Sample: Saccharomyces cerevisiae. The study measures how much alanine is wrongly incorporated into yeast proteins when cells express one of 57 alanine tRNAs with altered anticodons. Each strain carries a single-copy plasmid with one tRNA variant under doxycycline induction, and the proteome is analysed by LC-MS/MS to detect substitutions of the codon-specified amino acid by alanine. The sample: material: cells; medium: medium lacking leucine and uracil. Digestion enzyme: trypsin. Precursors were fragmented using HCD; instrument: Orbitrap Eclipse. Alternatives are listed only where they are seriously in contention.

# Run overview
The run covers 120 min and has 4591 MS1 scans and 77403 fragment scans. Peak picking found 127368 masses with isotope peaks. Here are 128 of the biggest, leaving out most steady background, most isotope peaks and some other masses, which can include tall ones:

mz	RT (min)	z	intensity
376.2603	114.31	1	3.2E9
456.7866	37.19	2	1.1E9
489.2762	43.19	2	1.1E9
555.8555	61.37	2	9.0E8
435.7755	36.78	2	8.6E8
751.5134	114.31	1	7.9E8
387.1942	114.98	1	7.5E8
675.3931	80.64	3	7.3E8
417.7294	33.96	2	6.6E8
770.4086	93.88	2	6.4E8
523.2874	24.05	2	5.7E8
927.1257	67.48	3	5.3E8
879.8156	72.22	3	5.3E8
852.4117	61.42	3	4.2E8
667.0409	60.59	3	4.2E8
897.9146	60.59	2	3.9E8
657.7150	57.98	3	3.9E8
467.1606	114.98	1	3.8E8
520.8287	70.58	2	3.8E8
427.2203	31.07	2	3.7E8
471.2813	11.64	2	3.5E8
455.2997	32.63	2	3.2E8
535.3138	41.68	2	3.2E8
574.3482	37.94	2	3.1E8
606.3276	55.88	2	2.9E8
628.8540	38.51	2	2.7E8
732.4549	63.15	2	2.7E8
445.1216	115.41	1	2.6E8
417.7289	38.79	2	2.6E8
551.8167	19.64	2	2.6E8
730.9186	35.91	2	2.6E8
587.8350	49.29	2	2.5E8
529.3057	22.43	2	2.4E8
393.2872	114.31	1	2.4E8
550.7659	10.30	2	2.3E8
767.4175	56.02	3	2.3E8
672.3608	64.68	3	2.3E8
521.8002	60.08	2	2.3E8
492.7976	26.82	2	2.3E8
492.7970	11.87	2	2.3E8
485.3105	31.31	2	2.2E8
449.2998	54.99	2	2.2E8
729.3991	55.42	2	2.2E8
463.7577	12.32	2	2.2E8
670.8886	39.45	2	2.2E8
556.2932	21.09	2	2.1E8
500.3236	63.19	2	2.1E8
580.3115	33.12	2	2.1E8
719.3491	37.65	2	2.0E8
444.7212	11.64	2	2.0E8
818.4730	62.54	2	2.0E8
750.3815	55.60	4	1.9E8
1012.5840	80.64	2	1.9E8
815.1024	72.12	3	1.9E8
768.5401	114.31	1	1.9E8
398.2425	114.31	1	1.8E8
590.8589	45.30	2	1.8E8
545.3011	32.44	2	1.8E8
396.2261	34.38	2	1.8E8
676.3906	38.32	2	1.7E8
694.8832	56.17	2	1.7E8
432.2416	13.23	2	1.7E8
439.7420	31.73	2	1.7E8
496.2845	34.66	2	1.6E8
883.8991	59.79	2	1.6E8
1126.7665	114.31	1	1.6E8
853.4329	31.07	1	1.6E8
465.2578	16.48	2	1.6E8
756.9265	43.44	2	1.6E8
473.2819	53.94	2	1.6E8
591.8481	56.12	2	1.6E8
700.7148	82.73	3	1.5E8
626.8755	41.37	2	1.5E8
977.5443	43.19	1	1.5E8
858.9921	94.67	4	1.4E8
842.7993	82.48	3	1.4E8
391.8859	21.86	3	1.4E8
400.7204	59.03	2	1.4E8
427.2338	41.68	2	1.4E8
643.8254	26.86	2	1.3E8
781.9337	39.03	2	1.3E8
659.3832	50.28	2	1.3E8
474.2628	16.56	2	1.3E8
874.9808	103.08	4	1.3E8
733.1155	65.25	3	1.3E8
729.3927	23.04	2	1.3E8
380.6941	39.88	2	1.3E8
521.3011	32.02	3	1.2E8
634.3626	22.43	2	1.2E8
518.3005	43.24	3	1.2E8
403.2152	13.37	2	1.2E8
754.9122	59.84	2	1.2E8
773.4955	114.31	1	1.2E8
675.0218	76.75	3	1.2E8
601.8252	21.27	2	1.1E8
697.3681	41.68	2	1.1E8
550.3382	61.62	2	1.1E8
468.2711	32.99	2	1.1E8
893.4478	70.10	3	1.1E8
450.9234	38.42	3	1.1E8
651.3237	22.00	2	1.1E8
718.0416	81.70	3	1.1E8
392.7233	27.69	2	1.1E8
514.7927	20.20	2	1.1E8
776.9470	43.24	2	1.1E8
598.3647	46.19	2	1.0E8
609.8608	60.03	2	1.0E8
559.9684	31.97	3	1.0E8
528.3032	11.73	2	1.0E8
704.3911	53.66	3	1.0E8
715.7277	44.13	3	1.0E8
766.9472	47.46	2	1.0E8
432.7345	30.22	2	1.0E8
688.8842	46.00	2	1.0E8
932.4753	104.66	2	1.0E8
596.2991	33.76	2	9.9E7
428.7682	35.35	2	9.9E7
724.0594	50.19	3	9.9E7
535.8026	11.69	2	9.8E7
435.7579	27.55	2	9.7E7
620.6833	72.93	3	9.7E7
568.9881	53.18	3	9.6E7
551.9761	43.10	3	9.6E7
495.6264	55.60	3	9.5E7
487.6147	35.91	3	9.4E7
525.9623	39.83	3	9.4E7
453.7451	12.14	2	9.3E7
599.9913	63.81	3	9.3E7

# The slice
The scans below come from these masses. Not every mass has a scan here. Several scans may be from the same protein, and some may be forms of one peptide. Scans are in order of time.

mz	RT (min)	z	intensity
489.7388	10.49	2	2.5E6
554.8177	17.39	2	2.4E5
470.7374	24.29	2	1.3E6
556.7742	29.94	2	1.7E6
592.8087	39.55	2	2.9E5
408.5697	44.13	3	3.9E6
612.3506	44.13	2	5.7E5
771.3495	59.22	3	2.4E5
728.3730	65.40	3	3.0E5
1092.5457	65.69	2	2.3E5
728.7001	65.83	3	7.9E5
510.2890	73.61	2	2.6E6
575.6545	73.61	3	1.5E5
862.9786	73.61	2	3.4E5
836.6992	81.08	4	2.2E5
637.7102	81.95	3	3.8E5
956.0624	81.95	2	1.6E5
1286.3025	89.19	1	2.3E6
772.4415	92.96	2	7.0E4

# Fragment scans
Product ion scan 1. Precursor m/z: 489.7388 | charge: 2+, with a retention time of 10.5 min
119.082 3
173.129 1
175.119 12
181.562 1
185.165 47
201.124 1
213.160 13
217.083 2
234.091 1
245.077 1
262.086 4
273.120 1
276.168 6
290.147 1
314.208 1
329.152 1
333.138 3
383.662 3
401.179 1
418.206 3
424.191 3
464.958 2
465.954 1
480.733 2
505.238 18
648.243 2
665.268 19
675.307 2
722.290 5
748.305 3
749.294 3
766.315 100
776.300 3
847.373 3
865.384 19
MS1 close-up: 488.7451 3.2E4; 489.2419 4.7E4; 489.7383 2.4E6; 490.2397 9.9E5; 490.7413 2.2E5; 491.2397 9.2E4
ID: IVTC(+57.02)SQDR
ID confidence: high
Also possible: none
Protein: Actin-related protein 2/3 complex subunit 1 (ARC40, P38328)
Assignments: y6 (766.315) | a2 (185.165) | y7 (865.384) | y5 (665.268) | y4 (505.238) | b2 (213.160) | y1 (175.119) | internal-TC(+57.02) (262.086) | y7-H2O++ (424.191) | y6-H2O (748.305) | y6-NH3 (749.294) | y7-H2O (847.373) | y3 (418.206) | y6++ (383.662) | y5++ (333.138) | precursor-H2O++ (480.733) | y5-NH3 (648.243) | y2 (290.147) | internal-TC(+57.02)-CO (234.091) | internal-VT (201.124) | b3 (314.208) | internal-VT-CO (173.129) | y2-NH3 (273.120) | y3-NH3 (401.179)

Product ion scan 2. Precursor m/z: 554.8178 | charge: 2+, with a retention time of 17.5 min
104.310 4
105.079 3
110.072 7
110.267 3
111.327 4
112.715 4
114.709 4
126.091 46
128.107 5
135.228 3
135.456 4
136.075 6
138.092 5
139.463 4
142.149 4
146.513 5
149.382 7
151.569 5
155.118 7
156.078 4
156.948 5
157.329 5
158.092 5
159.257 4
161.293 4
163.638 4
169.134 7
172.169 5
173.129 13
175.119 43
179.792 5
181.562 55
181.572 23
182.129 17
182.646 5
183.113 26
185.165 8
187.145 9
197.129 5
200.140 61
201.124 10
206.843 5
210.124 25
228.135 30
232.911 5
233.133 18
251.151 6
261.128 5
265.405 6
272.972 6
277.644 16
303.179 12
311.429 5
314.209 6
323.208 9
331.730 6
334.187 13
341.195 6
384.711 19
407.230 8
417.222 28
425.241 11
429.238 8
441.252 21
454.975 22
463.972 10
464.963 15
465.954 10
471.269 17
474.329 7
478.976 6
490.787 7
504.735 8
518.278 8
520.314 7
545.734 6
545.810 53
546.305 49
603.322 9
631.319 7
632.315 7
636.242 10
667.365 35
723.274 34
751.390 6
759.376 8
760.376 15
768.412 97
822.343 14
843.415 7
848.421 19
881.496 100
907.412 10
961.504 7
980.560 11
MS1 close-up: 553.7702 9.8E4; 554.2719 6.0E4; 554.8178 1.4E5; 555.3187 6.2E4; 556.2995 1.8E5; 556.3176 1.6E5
ID: QVITLHNQR
ID confidence: high
Also possible: none
Protein: Ribosome production factor 1 (RPF1, P38805)
Assignments: y7 (881.496) | y6 (768.412) | a2 (200.140) | precursor-H2O++ (545.810) | precursor-NH3++ (546.305) | y1 (175.119) | y5 (667.365) | b2 (228.135) | y3 (417.222) | b2-H2O (210.124) | y7++ (441.252) | y6++ (384.711) | y4++ (277.644) | y5++ (334.187) | y2 (303.179) | y8 (980.560) | b4-NH3 (425.241) | b3-H2O (323.208) | y8++ (490.787) | immonium H (110.072) | y6-NH3 (751.390) | internal-LH (251.151) | internal-VIT (314.209) | y1-NH3 (158.092)

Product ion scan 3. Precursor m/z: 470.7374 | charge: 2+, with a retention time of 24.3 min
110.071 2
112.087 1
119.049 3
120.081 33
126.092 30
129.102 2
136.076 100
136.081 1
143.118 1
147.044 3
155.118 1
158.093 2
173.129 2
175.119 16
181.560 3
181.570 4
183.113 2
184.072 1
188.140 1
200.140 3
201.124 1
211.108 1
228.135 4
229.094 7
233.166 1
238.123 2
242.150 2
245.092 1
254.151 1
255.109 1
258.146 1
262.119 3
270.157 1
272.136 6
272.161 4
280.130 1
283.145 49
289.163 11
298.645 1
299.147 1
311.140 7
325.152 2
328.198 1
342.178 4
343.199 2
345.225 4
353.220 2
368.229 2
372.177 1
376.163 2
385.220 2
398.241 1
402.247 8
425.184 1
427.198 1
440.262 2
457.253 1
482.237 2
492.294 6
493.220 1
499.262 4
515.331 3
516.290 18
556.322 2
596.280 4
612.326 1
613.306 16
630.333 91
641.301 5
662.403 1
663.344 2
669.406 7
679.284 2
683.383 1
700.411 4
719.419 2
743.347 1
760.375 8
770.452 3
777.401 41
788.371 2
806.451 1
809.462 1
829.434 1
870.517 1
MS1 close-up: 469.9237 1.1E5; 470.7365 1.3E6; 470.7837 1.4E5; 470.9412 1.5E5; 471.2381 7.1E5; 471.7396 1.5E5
ID: YFNNINR
ID confidence: high
Also possible: none
Protein: 5-aminolevulinate synthase, mitochondrial (HEM1, P09950)
Assignments: immonium Y (136.076) | y5 (630.333) | a2 (283.145) | y6 (777.401) | immonium F (120.081) | y4 (516.290) | y1 (175.119) | y5-NH3 (613.306) | y2 (289.163) | y6-NH3 (760.375) | y3 (402.247) | internal-NN (229.094) | b2 (311.140) | y2-NH3 (272.136) | y4-NH3 (499.262) | internal-NI (228.135) | internal-NNI (342.178) | internal-FN (262.119) | internal-NI-CO (200.140) | y3-NH3 (385.220) | y1-NH3 (158.093) | internal-FNN (376.163) | immonium R-NH3 (112.087) | b3 (425.184)

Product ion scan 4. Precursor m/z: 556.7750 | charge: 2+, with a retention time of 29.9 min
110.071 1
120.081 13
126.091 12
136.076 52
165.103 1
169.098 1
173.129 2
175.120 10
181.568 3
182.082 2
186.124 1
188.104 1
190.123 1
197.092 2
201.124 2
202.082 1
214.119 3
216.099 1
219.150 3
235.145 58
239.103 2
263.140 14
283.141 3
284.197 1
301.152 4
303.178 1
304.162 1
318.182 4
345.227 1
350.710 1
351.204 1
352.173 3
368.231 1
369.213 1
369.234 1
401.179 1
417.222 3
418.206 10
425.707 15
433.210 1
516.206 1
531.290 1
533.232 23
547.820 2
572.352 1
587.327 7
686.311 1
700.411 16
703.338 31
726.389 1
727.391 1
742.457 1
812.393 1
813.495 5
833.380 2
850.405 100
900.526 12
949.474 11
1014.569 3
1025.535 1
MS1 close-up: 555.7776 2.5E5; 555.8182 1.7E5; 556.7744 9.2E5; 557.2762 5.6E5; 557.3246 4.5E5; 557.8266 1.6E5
ID: YVFK(+42.01)DNER
ID confidence: high
Also possible: none
Protein: Ribosome production factor 1 (RPF1, P38805)
Assignments: y6 (850.405) | a2 (235.145) | immonium Y (136.076) | y5 (703.338) | y4 (533.232) | y6++ (425.707) | b2 (263.140) | immonium F (120.081) | immonium K(ac)-NH3 (126.091) | y7 (949.474) | y3 (418.206) | y1 (175.120) | internal-FK(+42.01) (318.182) | y5++ (352.173) | y6-NH3 (833.380) | internal-FK(+42.01)D (433.210) | y2 (304.162) | y5-NH3 (686.311) | y4-NH3 (516.206) | y3-NH3 (401.179)

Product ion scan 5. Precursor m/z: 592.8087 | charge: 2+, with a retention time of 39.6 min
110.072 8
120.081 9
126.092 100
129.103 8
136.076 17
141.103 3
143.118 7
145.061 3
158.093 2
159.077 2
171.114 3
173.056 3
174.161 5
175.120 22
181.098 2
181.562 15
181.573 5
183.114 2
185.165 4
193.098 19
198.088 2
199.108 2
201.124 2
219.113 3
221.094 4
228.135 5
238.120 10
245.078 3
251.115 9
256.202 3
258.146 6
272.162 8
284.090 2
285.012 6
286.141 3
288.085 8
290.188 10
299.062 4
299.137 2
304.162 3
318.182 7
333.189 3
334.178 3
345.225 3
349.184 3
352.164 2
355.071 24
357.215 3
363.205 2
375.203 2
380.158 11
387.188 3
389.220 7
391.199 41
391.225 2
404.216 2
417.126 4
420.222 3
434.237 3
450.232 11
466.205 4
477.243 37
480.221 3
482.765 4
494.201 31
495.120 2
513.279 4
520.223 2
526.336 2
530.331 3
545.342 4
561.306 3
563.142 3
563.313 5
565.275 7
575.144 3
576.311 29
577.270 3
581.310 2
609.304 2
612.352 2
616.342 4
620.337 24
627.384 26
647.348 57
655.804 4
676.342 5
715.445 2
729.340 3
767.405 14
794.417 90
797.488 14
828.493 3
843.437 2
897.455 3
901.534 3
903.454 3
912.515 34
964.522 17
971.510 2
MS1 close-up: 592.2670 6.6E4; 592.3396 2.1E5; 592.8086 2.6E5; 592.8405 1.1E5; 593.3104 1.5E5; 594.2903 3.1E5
ID: GYK(+42.01)FAVGSSAR
ID confidence: high
Also possible: none
Protein: Actin-related protein 2/3 complex subunit 1 (ARC40, P38328)
Assignments: immonium K(ac)-NH3 (126.092) | y8 (794.417) | y7 (647.348) | b3 (391.199) | y5 (477.243) | y6 (576.311) | y1 (175.120) | a2 (193.098) | immonium Y (136.076) | y9 (964.522) | immonium F (120.081) | internal-K(+42.01)FA (389.220) | internal-FAV (318.182) | immonium K(ac) (143.118) | internal-AVG (228.135) | y9++ (482.765) | b2 (221.094) | y3 (333.189) | y4 (420.222) | b5 (609.304) | a5 (581.310) | y1-NH3 (158.093) | internal-FAVG (375.203) | a3 (363.205)

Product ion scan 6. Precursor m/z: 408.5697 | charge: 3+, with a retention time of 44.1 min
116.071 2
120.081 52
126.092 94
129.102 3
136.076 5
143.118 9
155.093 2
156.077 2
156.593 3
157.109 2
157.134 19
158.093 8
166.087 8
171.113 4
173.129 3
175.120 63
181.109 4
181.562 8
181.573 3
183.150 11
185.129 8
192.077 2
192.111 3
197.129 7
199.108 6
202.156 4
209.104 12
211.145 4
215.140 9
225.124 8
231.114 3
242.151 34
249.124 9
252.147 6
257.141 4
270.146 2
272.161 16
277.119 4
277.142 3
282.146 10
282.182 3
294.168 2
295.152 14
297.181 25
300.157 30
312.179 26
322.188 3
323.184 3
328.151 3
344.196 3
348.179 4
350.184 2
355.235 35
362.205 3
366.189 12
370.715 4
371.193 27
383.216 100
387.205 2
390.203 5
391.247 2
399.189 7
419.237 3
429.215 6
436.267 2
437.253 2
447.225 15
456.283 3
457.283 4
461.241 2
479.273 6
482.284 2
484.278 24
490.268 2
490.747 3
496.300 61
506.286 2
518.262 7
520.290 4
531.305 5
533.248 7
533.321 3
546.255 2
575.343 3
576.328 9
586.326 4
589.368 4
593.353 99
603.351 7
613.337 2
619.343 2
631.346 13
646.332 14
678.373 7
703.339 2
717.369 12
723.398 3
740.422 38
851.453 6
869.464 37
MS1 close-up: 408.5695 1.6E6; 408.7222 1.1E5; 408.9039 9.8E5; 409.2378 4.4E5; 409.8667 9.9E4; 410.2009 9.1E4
ID: LAK(+42.01)EFPLAHR
ID confidence: fairly high
Also possible: none
Protein: 5-aminolevulinate synthase, mitochondrial (HEM1, P09950)
Assignments: y3 (383.216) | y5 (593.353) | immonium K(ac)-NH3 (126.092) | y1 (175.120) | y4 (496.300) | immonium F (120.081) | y6 (740.422) | y7 (869.464) | b3 (355.235) | internal-AK(+42.01) (242.151) | internal-K(+42.01)E (300.157) | internal-AK(+42.01)E (371.193) | y2 (312.179) | y5++ (297.181) | b4 (484.278) | a2 (157.134) | internal-K(+42.01)E-CO (272.161) | internal-K(+42.01)EF (447.225) | y2-NH3 (295.152) | b5 (631.346) | internal-AH (209.104) | y3-NH3 (366.189) | internal-PL-CO (183.150) | internal-K(+42.01)E-H2O (282.146) | internal-EF-CO (249.124) | immonium K(ac) (143.118) | y5-NH3 (576.328) | b2 (185.129) | y1-NH3 (158.093) | internal-AK(+42.01)EF (518.262) | a5 (603.351) | y7-H2O (851.453) | internal-K(+42.01)EF-H2O (429.215) | y4-NH3 (479.273) | internal-PL (211.145) | internal-EF (277.119) | internal-AH-CO (181.109) | y6++ (370.715) | y8++ (520.290) | y2++ (156.593) | y3++ (192.111) | y6-NH3 (723.398) | a4 (456.283) | internal-LAH (322.188) | internal-PLA (282.182) | y6-NH3++ (362.205) | y1-H2O (157.109) | y2-H2O (294.168) | b5-H2O (613.337)

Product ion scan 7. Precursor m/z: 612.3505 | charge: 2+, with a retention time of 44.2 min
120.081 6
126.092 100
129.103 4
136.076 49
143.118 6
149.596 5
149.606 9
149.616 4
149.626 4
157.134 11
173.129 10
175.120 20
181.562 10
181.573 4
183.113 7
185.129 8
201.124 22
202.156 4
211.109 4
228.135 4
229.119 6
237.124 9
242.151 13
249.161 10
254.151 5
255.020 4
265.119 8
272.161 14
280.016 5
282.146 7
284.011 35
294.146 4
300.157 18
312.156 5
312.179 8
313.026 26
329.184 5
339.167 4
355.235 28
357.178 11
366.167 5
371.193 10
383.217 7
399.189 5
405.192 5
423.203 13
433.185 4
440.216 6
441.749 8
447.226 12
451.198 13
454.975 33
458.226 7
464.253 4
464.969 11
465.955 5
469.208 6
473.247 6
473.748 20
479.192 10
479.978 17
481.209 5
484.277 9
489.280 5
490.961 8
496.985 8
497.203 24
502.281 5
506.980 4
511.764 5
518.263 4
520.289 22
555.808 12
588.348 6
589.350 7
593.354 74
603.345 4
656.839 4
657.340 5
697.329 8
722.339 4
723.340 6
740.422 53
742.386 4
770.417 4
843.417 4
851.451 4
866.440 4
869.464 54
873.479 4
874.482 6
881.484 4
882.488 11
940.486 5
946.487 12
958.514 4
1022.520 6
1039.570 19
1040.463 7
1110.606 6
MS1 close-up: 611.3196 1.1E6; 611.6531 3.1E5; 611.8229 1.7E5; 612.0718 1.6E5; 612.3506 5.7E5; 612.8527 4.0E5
Same neutral mass as scan 6, at another charge and at about the same time. Recurring here: that scan's b4, y1, y2, y3, y5, y6, y7 and y8++.
ID: LAK(+42.01)EFPLAHR
ID confidence: high
Also possible: none
Protein: 5-aminolevulinate synthase, mitochondrial (HEM1, P09950)
Assignments: immonium K(ac)-NH3 (126.092) | y5 (593.354) | y7 (869.464) | y6 (740.422) | b3 (355.235) | y8++ (520.289) | y1 (175.120) | y8 (1039.570) | internal-K(+42.01)EF (447.226) | y9++ (555.808) | a2 (157.134) | internal-AK(+42.01)E (371.193) | b4 (484.277) | y2 (312.179) | b2 (185.129) | y3 (383.217) | y9 (1110.606) | immonium K(ac) (143.118) | immonium F (120.081) | precursor-H2O++ (603.345) | internal-AK(+42.01)EF (518.263) | y7-H2O (851.451)

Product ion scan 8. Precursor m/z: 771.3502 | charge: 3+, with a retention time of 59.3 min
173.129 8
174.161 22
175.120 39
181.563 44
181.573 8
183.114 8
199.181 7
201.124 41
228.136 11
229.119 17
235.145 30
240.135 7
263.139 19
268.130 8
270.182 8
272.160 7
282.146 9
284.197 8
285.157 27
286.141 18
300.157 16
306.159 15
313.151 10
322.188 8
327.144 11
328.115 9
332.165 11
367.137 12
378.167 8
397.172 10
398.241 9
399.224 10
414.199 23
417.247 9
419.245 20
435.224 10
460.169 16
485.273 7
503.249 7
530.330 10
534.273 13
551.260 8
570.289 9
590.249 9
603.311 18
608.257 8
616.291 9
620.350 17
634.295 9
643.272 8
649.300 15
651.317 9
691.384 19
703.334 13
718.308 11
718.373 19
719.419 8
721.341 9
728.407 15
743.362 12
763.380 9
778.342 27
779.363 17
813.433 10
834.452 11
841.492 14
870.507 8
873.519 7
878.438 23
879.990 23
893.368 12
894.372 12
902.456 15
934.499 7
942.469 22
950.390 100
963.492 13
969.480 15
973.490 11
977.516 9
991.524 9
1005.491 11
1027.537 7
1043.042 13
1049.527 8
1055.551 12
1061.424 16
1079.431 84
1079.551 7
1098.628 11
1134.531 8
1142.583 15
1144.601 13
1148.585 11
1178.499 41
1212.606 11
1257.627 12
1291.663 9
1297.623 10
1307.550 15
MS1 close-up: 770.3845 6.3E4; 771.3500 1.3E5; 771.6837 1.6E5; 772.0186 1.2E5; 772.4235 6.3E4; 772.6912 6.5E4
ID: VYDETINK(+42.01)EVEGDEDDLMR
ID confidence: high
Also possible: none
Protein: Ribosome production factor 1 (RPF1, P38805)
Assignments: y8 (950.390) | y9 (1079.431) | y10 (1178.499) | y1 (175.120) | a2 (235.145) | y6 (778.342) | internal-NK(+42.01)E (414.199) | y3 (419.245) | b2 (263.139) | internal-VEG (286.141) | y9-H2O (1061.424) | y5 (649.300) | y11 (1307.550) | y2 (306.159) | b6-H2O (703.334) | y4 (534.273) | y7 isotope (894.372) | y7 (893.368) | b8 (1005.491) | internal-K(+42.01)EV (399.224) | b6 (721.341) | b5-H2O (590.249) | internal-INK(+42.01) (398.241) | b3 (378.167) | b9 (1134.531) | internal-VEG-H2O (268.130) | b5 (608.257) | b8++ (503.249)

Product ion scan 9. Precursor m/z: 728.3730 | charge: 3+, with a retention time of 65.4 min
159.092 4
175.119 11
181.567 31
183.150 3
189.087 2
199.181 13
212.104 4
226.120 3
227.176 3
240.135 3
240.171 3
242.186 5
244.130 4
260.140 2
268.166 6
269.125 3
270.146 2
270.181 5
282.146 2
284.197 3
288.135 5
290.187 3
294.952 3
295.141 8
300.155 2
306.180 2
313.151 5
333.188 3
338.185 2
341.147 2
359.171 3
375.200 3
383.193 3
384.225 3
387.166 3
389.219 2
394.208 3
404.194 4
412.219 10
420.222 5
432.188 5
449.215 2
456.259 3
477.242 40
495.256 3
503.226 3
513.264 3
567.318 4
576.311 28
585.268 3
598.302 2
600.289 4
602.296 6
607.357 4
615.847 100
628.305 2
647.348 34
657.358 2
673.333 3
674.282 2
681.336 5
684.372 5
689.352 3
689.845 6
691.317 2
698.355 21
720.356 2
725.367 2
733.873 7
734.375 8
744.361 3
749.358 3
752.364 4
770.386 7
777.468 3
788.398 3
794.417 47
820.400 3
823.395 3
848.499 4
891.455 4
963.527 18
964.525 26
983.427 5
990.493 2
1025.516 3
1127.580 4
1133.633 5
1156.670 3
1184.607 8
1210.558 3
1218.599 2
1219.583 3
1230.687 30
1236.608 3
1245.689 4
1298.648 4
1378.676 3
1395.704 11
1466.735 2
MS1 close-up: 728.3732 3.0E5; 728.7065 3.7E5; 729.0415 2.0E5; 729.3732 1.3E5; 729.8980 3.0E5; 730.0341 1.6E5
Compared with scan 5, the neutral mass is about 998.49 Da heavier. Shared peaks include that scan's y1, y3, y4, y5, y6, y7, y8 and y9. Moved by the same mass: that scan's b2 to 1219.583 (b12 here).
ID: AATSVTWAPNGYK(+42.01)FAVGSSAR
ID confidence: high
Also possible: none
Protein: Actin-related protein 2/3 complex subunit 1 (ARC40, P38328)
Assignments: y8 (794.417) | y5 (477.242) | y7 (647.348) | y6 (576.311) | y9 (964.525) | y13++ (698.355) | y1 (175.119) | y13 (1395.704) | b5-H2O (412.219) | y14++ isotope (734.375) | y11 (1184.607) | y14++ (733.873) | b8-H2O (770.386) | y13-NH3++ (689.845) | internal-PNGYK(+42.01) (602.296) | b4-H2O (313.151) | internal-PNGY (432.188) | internal-TW (288.135) | y4 (420.222) | b3 (244.130) | internal-PN (212.104) | y12 (1298.648) | y10 (1127.580) | immonium W (159.092) | b6-H2O (513.264) | y13-H2O++ (689.352) | internal-PNG (269.125) | internal-PNGYK(+42.01)F (749.358) | y3 (333.188) | b3-H2O (226.120) | internal-TWA (359.171) | y13-NH3 (1378.676) | b12 (1219.583) | b8 (788.398) | internal-TW-CO (260.140) | y14-NH3++ (725.367) | y14 (1466.735) | internal-K(+42.01)FA (389.219) | internal-TS (189.087)

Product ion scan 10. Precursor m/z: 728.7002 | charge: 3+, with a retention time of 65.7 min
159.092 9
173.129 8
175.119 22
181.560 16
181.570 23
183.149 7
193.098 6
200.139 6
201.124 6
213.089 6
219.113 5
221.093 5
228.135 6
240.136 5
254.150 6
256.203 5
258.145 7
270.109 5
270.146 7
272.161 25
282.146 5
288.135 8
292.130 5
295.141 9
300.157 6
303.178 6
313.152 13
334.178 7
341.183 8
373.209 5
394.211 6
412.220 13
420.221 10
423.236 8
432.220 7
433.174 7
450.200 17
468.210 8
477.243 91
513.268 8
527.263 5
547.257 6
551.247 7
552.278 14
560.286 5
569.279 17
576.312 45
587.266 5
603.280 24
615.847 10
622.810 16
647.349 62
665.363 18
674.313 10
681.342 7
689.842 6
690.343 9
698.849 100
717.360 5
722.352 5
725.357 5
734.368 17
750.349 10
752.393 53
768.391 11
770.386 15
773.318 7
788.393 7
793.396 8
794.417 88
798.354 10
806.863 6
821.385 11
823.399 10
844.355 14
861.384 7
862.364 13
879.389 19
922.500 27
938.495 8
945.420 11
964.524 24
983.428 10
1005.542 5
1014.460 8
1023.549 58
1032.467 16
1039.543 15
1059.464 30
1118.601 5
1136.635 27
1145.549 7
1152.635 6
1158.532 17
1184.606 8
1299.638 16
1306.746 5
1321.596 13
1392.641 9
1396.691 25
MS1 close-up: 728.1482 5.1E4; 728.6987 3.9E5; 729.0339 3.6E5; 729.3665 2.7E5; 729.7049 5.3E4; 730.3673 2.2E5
ID: AATSVTWAPNGYK(+43.01)FAVGSSAR
ID confidence: low
Also possible: none
Protein: Actin-related protein 2/3 complex subunit 1 (ARC40, P38328), if the peptide is right
Assignments: y13++ (698.849) | y5 (477.243) | y8 (794.417) | y7 (647.349) | y6 (576.312) | y13 (1396.691) | y1 (175.119) | y14++ (734.368) | y12 (1299.638) | b8-H2O (770.386) | b5-H2O (412.220) | b4-H2O (313.152) | y4 (420.221) | y13-NH3++ (690.343) | immonium W (159.092) | b6-H2O (513.268) | y19+++ (681.342) | b8 (788.393) | internal-AVG (228.135) | y13-H2O++ (689.842) | b7 (717.360)

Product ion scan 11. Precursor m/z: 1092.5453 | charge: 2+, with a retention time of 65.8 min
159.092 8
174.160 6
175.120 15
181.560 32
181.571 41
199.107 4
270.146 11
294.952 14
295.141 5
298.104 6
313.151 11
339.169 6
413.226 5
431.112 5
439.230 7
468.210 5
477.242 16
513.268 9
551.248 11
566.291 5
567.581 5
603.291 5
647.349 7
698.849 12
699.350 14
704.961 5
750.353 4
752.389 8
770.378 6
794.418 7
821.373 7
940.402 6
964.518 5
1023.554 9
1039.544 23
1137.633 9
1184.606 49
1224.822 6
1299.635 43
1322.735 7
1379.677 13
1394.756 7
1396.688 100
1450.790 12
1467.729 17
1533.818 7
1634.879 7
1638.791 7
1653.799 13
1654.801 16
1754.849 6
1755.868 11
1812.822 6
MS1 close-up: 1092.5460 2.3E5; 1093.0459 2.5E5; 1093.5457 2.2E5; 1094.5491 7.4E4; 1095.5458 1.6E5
ID: AATSVTWAPNGYK(+43.01)FAVGSSAR
ID confidence: very low
Also possible: none
Protein: Actin-related protein 2/3 complex subunit 1 (ARC40, P38328), if the peptide is right
Assignments: y13 (1396.688) | y12 (1299.635) | y14 (1467.729) | y15 isotope (1654.801) | y5 (477.242) | y1 (175.120) | b7-H2O (699.350) | y15 (1653.799) | y13-NH3 (1379.677) | y13++ (698.849) | b4-H2O (313.151) | b6-H2O (513.268) | immonium W (159.092) | y7 (647.349) | y8 (794.418) | b8-H2O (770.378) | y16 (1754.849) | internal-PNGYK(+43.01)F (750.353)

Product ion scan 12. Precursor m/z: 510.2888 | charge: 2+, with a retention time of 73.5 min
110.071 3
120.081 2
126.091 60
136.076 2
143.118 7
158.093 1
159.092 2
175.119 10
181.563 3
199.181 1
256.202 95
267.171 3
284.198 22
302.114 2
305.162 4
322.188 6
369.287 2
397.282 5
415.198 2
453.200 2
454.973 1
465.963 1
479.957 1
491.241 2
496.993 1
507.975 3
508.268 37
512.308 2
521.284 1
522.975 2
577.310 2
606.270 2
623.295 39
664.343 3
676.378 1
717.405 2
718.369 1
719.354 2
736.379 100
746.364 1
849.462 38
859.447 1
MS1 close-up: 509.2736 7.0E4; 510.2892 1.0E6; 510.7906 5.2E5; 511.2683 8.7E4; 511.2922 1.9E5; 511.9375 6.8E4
ID: K(+42.01)LIDWFR
ID confidence: high
Also possible: none
Protein: 5-aminolevulinate synthase, mitochondrial (HEM1, P09950)
Assignments: y5 (736.379) | a2 (256.202) | immonium K(ac)-NH3 (126.091) | y4 (623.295) | y6 (849.462) | y3 (508.268) | b2 (284.198) | y1 (175.119) | a1 (143.118) | y2 (322.188) | b3 (397.282) | y2-NH3 (305.162) | b2-NH3 (267.171) | immonium W (159.092) | y3-NH3 (491.241) | internal-IDW (415.198) | b4 (512.308) | y5-NH3 (719.354) | immonium F (120.081) | y4-NH3 (606.270) | internal-DW (302.114) | a3 (369.287) | y1-NH3 (158.093) | y5-H2O (718.369)

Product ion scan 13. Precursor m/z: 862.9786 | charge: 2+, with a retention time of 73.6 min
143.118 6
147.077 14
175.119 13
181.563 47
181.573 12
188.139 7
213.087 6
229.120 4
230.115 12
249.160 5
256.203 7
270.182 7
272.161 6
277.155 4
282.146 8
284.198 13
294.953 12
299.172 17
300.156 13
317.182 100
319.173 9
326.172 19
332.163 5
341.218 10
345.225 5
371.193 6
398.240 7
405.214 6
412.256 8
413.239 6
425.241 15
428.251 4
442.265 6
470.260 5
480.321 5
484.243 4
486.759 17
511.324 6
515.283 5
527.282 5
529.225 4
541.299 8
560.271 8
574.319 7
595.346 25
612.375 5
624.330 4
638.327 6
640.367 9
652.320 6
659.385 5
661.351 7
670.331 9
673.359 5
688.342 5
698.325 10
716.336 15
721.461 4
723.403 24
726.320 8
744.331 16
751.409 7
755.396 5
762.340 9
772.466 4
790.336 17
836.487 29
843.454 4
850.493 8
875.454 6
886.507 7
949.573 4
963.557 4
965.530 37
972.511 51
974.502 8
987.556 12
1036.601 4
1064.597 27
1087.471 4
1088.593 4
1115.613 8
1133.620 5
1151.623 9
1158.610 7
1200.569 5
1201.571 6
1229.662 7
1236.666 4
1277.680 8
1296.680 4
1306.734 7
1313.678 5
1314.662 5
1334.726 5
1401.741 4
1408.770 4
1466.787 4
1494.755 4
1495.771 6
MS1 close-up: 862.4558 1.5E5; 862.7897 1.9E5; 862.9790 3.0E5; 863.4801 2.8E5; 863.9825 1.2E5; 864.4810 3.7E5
ID: DPIVK(+42.01)QLEVSSGIK(+42.01)Q
ID confidence: fairly high
Also possible: none
Protein: 5-aminolevulinate synthase, mitochondrial (HEM1, P09950)
Assignments: y2 (317.182) | b8 (965.530) | b7 (836.487) | b9 (1064.597) | b5 (595.346) | b6 (723.403) | b3 (326.172) | y2-H2O (299.172) | b4 (425.241) | y1 (147.077) | y2-NH3 (300.156) | internal-GIK(+42.01) (341.218) | b10 (1151.623) | b12-H2O (1277.680) | internal-K(+42.01)QLE (541.299) | y3-H2O (412.256) | internal-VK(+42.01)Q (398.240) | y6 (661.351) | y5 (574.319) | y3-NH3 (413.239) | immonium K(ac) (143.118) | internal-IVK(+42.01)Q (511.324) | b2 (213.087) | internal-QLE (371.193) | y4-NH3 (470.260) | b10-H2O (1133.620) | internal-PIVK(+42.01) (480.321) | b13 (1408.770) | internal-SGIK(+42.01) (428.251) | a9 (1036.601) | internal-PIVK(+42.01)QL (721.461)

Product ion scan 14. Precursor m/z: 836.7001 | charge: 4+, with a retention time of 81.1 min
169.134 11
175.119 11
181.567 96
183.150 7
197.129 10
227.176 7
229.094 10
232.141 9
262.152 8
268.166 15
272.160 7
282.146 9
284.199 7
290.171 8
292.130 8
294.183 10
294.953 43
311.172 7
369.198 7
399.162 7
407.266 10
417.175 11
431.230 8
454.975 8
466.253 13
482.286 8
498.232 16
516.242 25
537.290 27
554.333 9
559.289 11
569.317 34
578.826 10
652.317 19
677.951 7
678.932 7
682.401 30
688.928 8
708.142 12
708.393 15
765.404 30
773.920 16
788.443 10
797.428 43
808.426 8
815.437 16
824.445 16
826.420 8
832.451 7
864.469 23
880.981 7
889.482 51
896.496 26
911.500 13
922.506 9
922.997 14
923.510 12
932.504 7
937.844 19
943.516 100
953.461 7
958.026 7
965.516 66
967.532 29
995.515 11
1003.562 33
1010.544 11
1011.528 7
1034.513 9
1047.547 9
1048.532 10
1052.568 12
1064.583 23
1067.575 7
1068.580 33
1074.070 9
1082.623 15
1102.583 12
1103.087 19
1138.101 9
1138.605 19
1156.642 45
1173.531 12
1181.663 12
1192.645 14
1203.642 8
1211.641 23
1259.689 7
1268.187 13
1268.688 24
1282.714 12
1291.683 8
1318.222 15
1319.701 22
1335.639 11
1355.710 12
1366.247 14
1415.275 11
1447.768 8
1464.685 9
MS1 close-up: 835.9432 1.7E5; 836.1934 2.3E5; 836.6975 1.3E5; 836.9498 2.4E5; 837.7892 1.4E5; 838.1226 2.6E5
ID: VSNNTPPVLFATLK(+42.01)DHDK(+42.01)TITAVDISIHGR
ID confidence: medium
Also possible: none
Protein: Actin-related protein 2/3 complex subunit 1 (ARC40, P38328), if the peptide is right
Assignments: y25+++ (943.516) | y7 (797.428) | y5 (569.317) | y10 (1068.580) | y6 (682.401) | y9 (967.532) | y8 (896.496) | b5 (516.242) | y22++ isotope (1268.688) | y21++ (1211.641) | y19++ isotope (1103.087) | b20++ (1138.605) | b5-H2O (498.232) | y24++ (1366.247) | y22++ (1268.187) | y19++ (1102.583) | y11 (1181.663) | y12 (1282.714) | y1 (175.119) | internal-SNNT (417.175) | y17++ (995.515) | internal-PPVL (407.266) | internal-PPV (294.183) | b9 (922.506) | internal-PPVLF (554.333) | y2 (232.141) | y20++ (1138.101) | y4 (482.286) | internal-TAV (272.160) | y3 (369.198)

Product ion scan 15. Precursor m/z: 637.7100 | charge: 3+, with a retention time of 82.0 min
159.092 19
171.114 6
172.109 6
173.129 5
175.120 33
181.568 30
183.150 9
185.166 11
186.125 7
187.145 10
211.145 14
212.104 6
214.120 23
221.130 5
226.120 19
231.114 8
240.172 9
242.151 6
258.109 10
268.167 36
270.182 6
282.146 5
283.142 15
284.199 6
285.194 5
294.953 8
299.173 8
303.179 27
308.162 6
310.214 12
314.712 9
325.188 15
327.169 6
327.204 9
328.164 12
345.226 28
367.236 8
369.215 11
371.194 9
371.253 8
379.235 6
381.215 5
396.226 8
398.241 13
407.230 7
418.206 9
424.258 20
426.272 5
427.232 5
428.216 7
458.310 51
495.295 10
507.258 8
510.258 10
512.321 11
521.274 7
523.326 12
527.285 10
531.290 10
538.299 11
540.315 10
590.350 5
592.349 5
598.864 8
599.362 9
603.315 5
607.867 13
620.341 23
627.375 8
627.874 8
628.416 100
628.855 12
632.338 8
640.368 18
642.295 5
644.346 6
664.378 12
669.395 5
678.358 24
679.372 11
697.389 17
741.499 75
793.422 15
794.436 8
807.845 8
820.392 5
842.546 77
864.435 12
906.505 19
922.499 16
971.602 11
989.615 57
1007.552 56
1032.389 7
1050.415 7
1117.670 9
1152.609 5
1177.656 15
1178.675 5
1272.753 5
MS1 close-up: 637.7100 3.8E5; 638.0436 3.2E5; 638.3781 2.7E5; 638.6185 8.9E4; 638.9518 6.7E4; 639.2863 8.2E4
ID: VGLQELGPQFTLK(+42.01)LK(+42.01)R
ID confidence: fairly high
Also possible: none
Protein: Ribosome production factor 1 (RPF1, P38805)
Assignments: y4 (628.416) | y6 (842.546) | y5 (741.499) | y7 (989.615) | y3 (458.310) | internal-LGP (268.167) | y1 (175.120) | y2 (345.226) | internal-PQ (226.120) | b6 (640.368) | b7 (697.389) | b9 (922.499) | internal-GPQ (283.142) | y9++ (607.867) | b4 (398.241) | b7-H2O (679.372) | y7-H2O (971.602) | b5 (527.285) | b5-NH3 (510.258) | internal-QE (258.109) | y8 (1117.670) | y9-H2O++ isotope (599.362) | y4++ (314.712) | internal-LQE (371.194) | y9-H2O++ (598.864) | internal-GLQ (299.173) | y5++ (371.253) | y10-H2O++ isotope (627.874) | y10-H2O++ (627.375) | internal-LGPQ (396.226) | b8 (794.436) | internal-GLQE (428.216) | internal-LQ (242.151) | internal-LK(+42.01) (284.199) | internal-GL (171.114) | b3 (270.182) | b11-H2O (1152.609) | b4-NH3 (381.215) | a7 (669.395)

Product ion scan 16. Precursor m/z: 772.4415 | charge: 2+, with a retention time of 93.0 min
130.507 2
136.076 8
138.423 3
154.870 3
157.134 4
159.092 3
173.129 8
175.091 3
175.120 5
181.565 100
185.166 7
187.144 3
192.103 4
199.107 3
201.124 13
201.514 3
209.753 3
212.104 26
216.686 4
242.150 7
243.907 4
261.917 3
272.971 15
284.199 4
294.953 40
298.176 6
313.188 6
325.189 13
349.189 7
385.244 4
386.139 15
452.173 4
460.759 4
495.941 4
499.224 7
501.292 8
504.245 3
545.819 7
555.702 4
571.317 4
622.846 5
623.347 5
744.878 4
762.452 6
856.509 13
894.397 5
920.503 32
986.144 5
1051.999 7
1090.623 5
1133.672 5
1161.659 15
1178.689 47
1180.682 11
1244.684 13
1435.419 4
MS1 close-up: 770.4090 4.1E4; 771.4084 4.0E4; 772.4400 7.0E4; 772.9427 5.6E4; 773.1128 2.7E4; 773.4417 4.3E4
ID: unidentified

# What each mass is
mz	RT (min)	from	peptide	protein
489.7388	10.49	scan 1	IVTC(+57.02)SQDR	ARC40
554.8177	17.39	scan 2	QVITLHNQR	RPF1
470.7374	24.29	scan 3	YFNNINR	HEM1
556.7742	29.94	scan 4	YVFK(+42.01)DNER	RPF1
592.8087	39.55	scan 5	GYK(+42.01)FAVGSSAR	ARC40
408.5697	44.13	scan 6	LAK(+42.01)EFPLAHR	HEM1
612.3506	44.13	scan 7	LAK(+42.01)EFPLAHR	HEM1
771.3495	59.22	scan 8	VYDETINK(+42.01)EVEGDEDDLMR	RPF1
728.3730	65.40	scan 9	AATSVTWAPNGYK(+42.01)FAVGSSAR	ARC40
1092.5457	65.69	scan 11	AATSVTWAPNGYK(+43.01)FAVGSSAR (only a guess)	ARC40, if the peptide is right
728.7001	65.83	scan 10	AATSVTWAPNGYK(+43.01)FAVGSSAR (only a guess)	ARC40, if the peptide is right
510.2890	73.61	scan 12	K(+42.01)LIDWFR	HEM1
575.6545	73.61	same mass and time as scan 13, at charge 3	DPIVK(+42.01)QLEVSSGIK(+42.01)Q	HEM1
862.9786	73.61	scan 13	DPIVK(+42.01)QLEVSSGIK(+42.01)Q	HEM1
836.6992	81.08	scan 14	VSNNTPPVLFATLK(+42.01)DHDK(+42.01)TITAVDISIHGR (uncertain)	ARC40, if the peptide is right
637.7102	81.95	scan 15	VGLQELGPQFTLK(+42.01)LK(+42.01)R	RPF1
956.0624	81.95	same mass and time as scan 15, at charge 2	VGLQELGPQFTLK(+42.01)LK(+42.01)R	RPF1
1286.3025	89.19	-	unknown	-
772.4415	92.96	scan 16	unknown	-

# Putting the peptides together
- Scans 1, 5 and 9: 3 peptides of Actin-related protein 2/3 complex subunit 1 (ARC40, P38328). These scans cover residues 77-84 and 109-129 of its 384 residues. Scans 10, 11 and 14 may belong here too.
- Scans 2, 4, 8 and 15: 4 peptides of Ribosome production factor 1 (RPF1, P38805). These scans cover residues 65-83, 228-236 and 246-269 of its 295 residues.
- Scans 3, 6, 7, 12 and 13: 4 peptides of 5-aminolevulinate synthase, mitochondrial (HEM1, P09950). These scans cover residues 92-108, 351-357 and 534-548 of its 548 residues.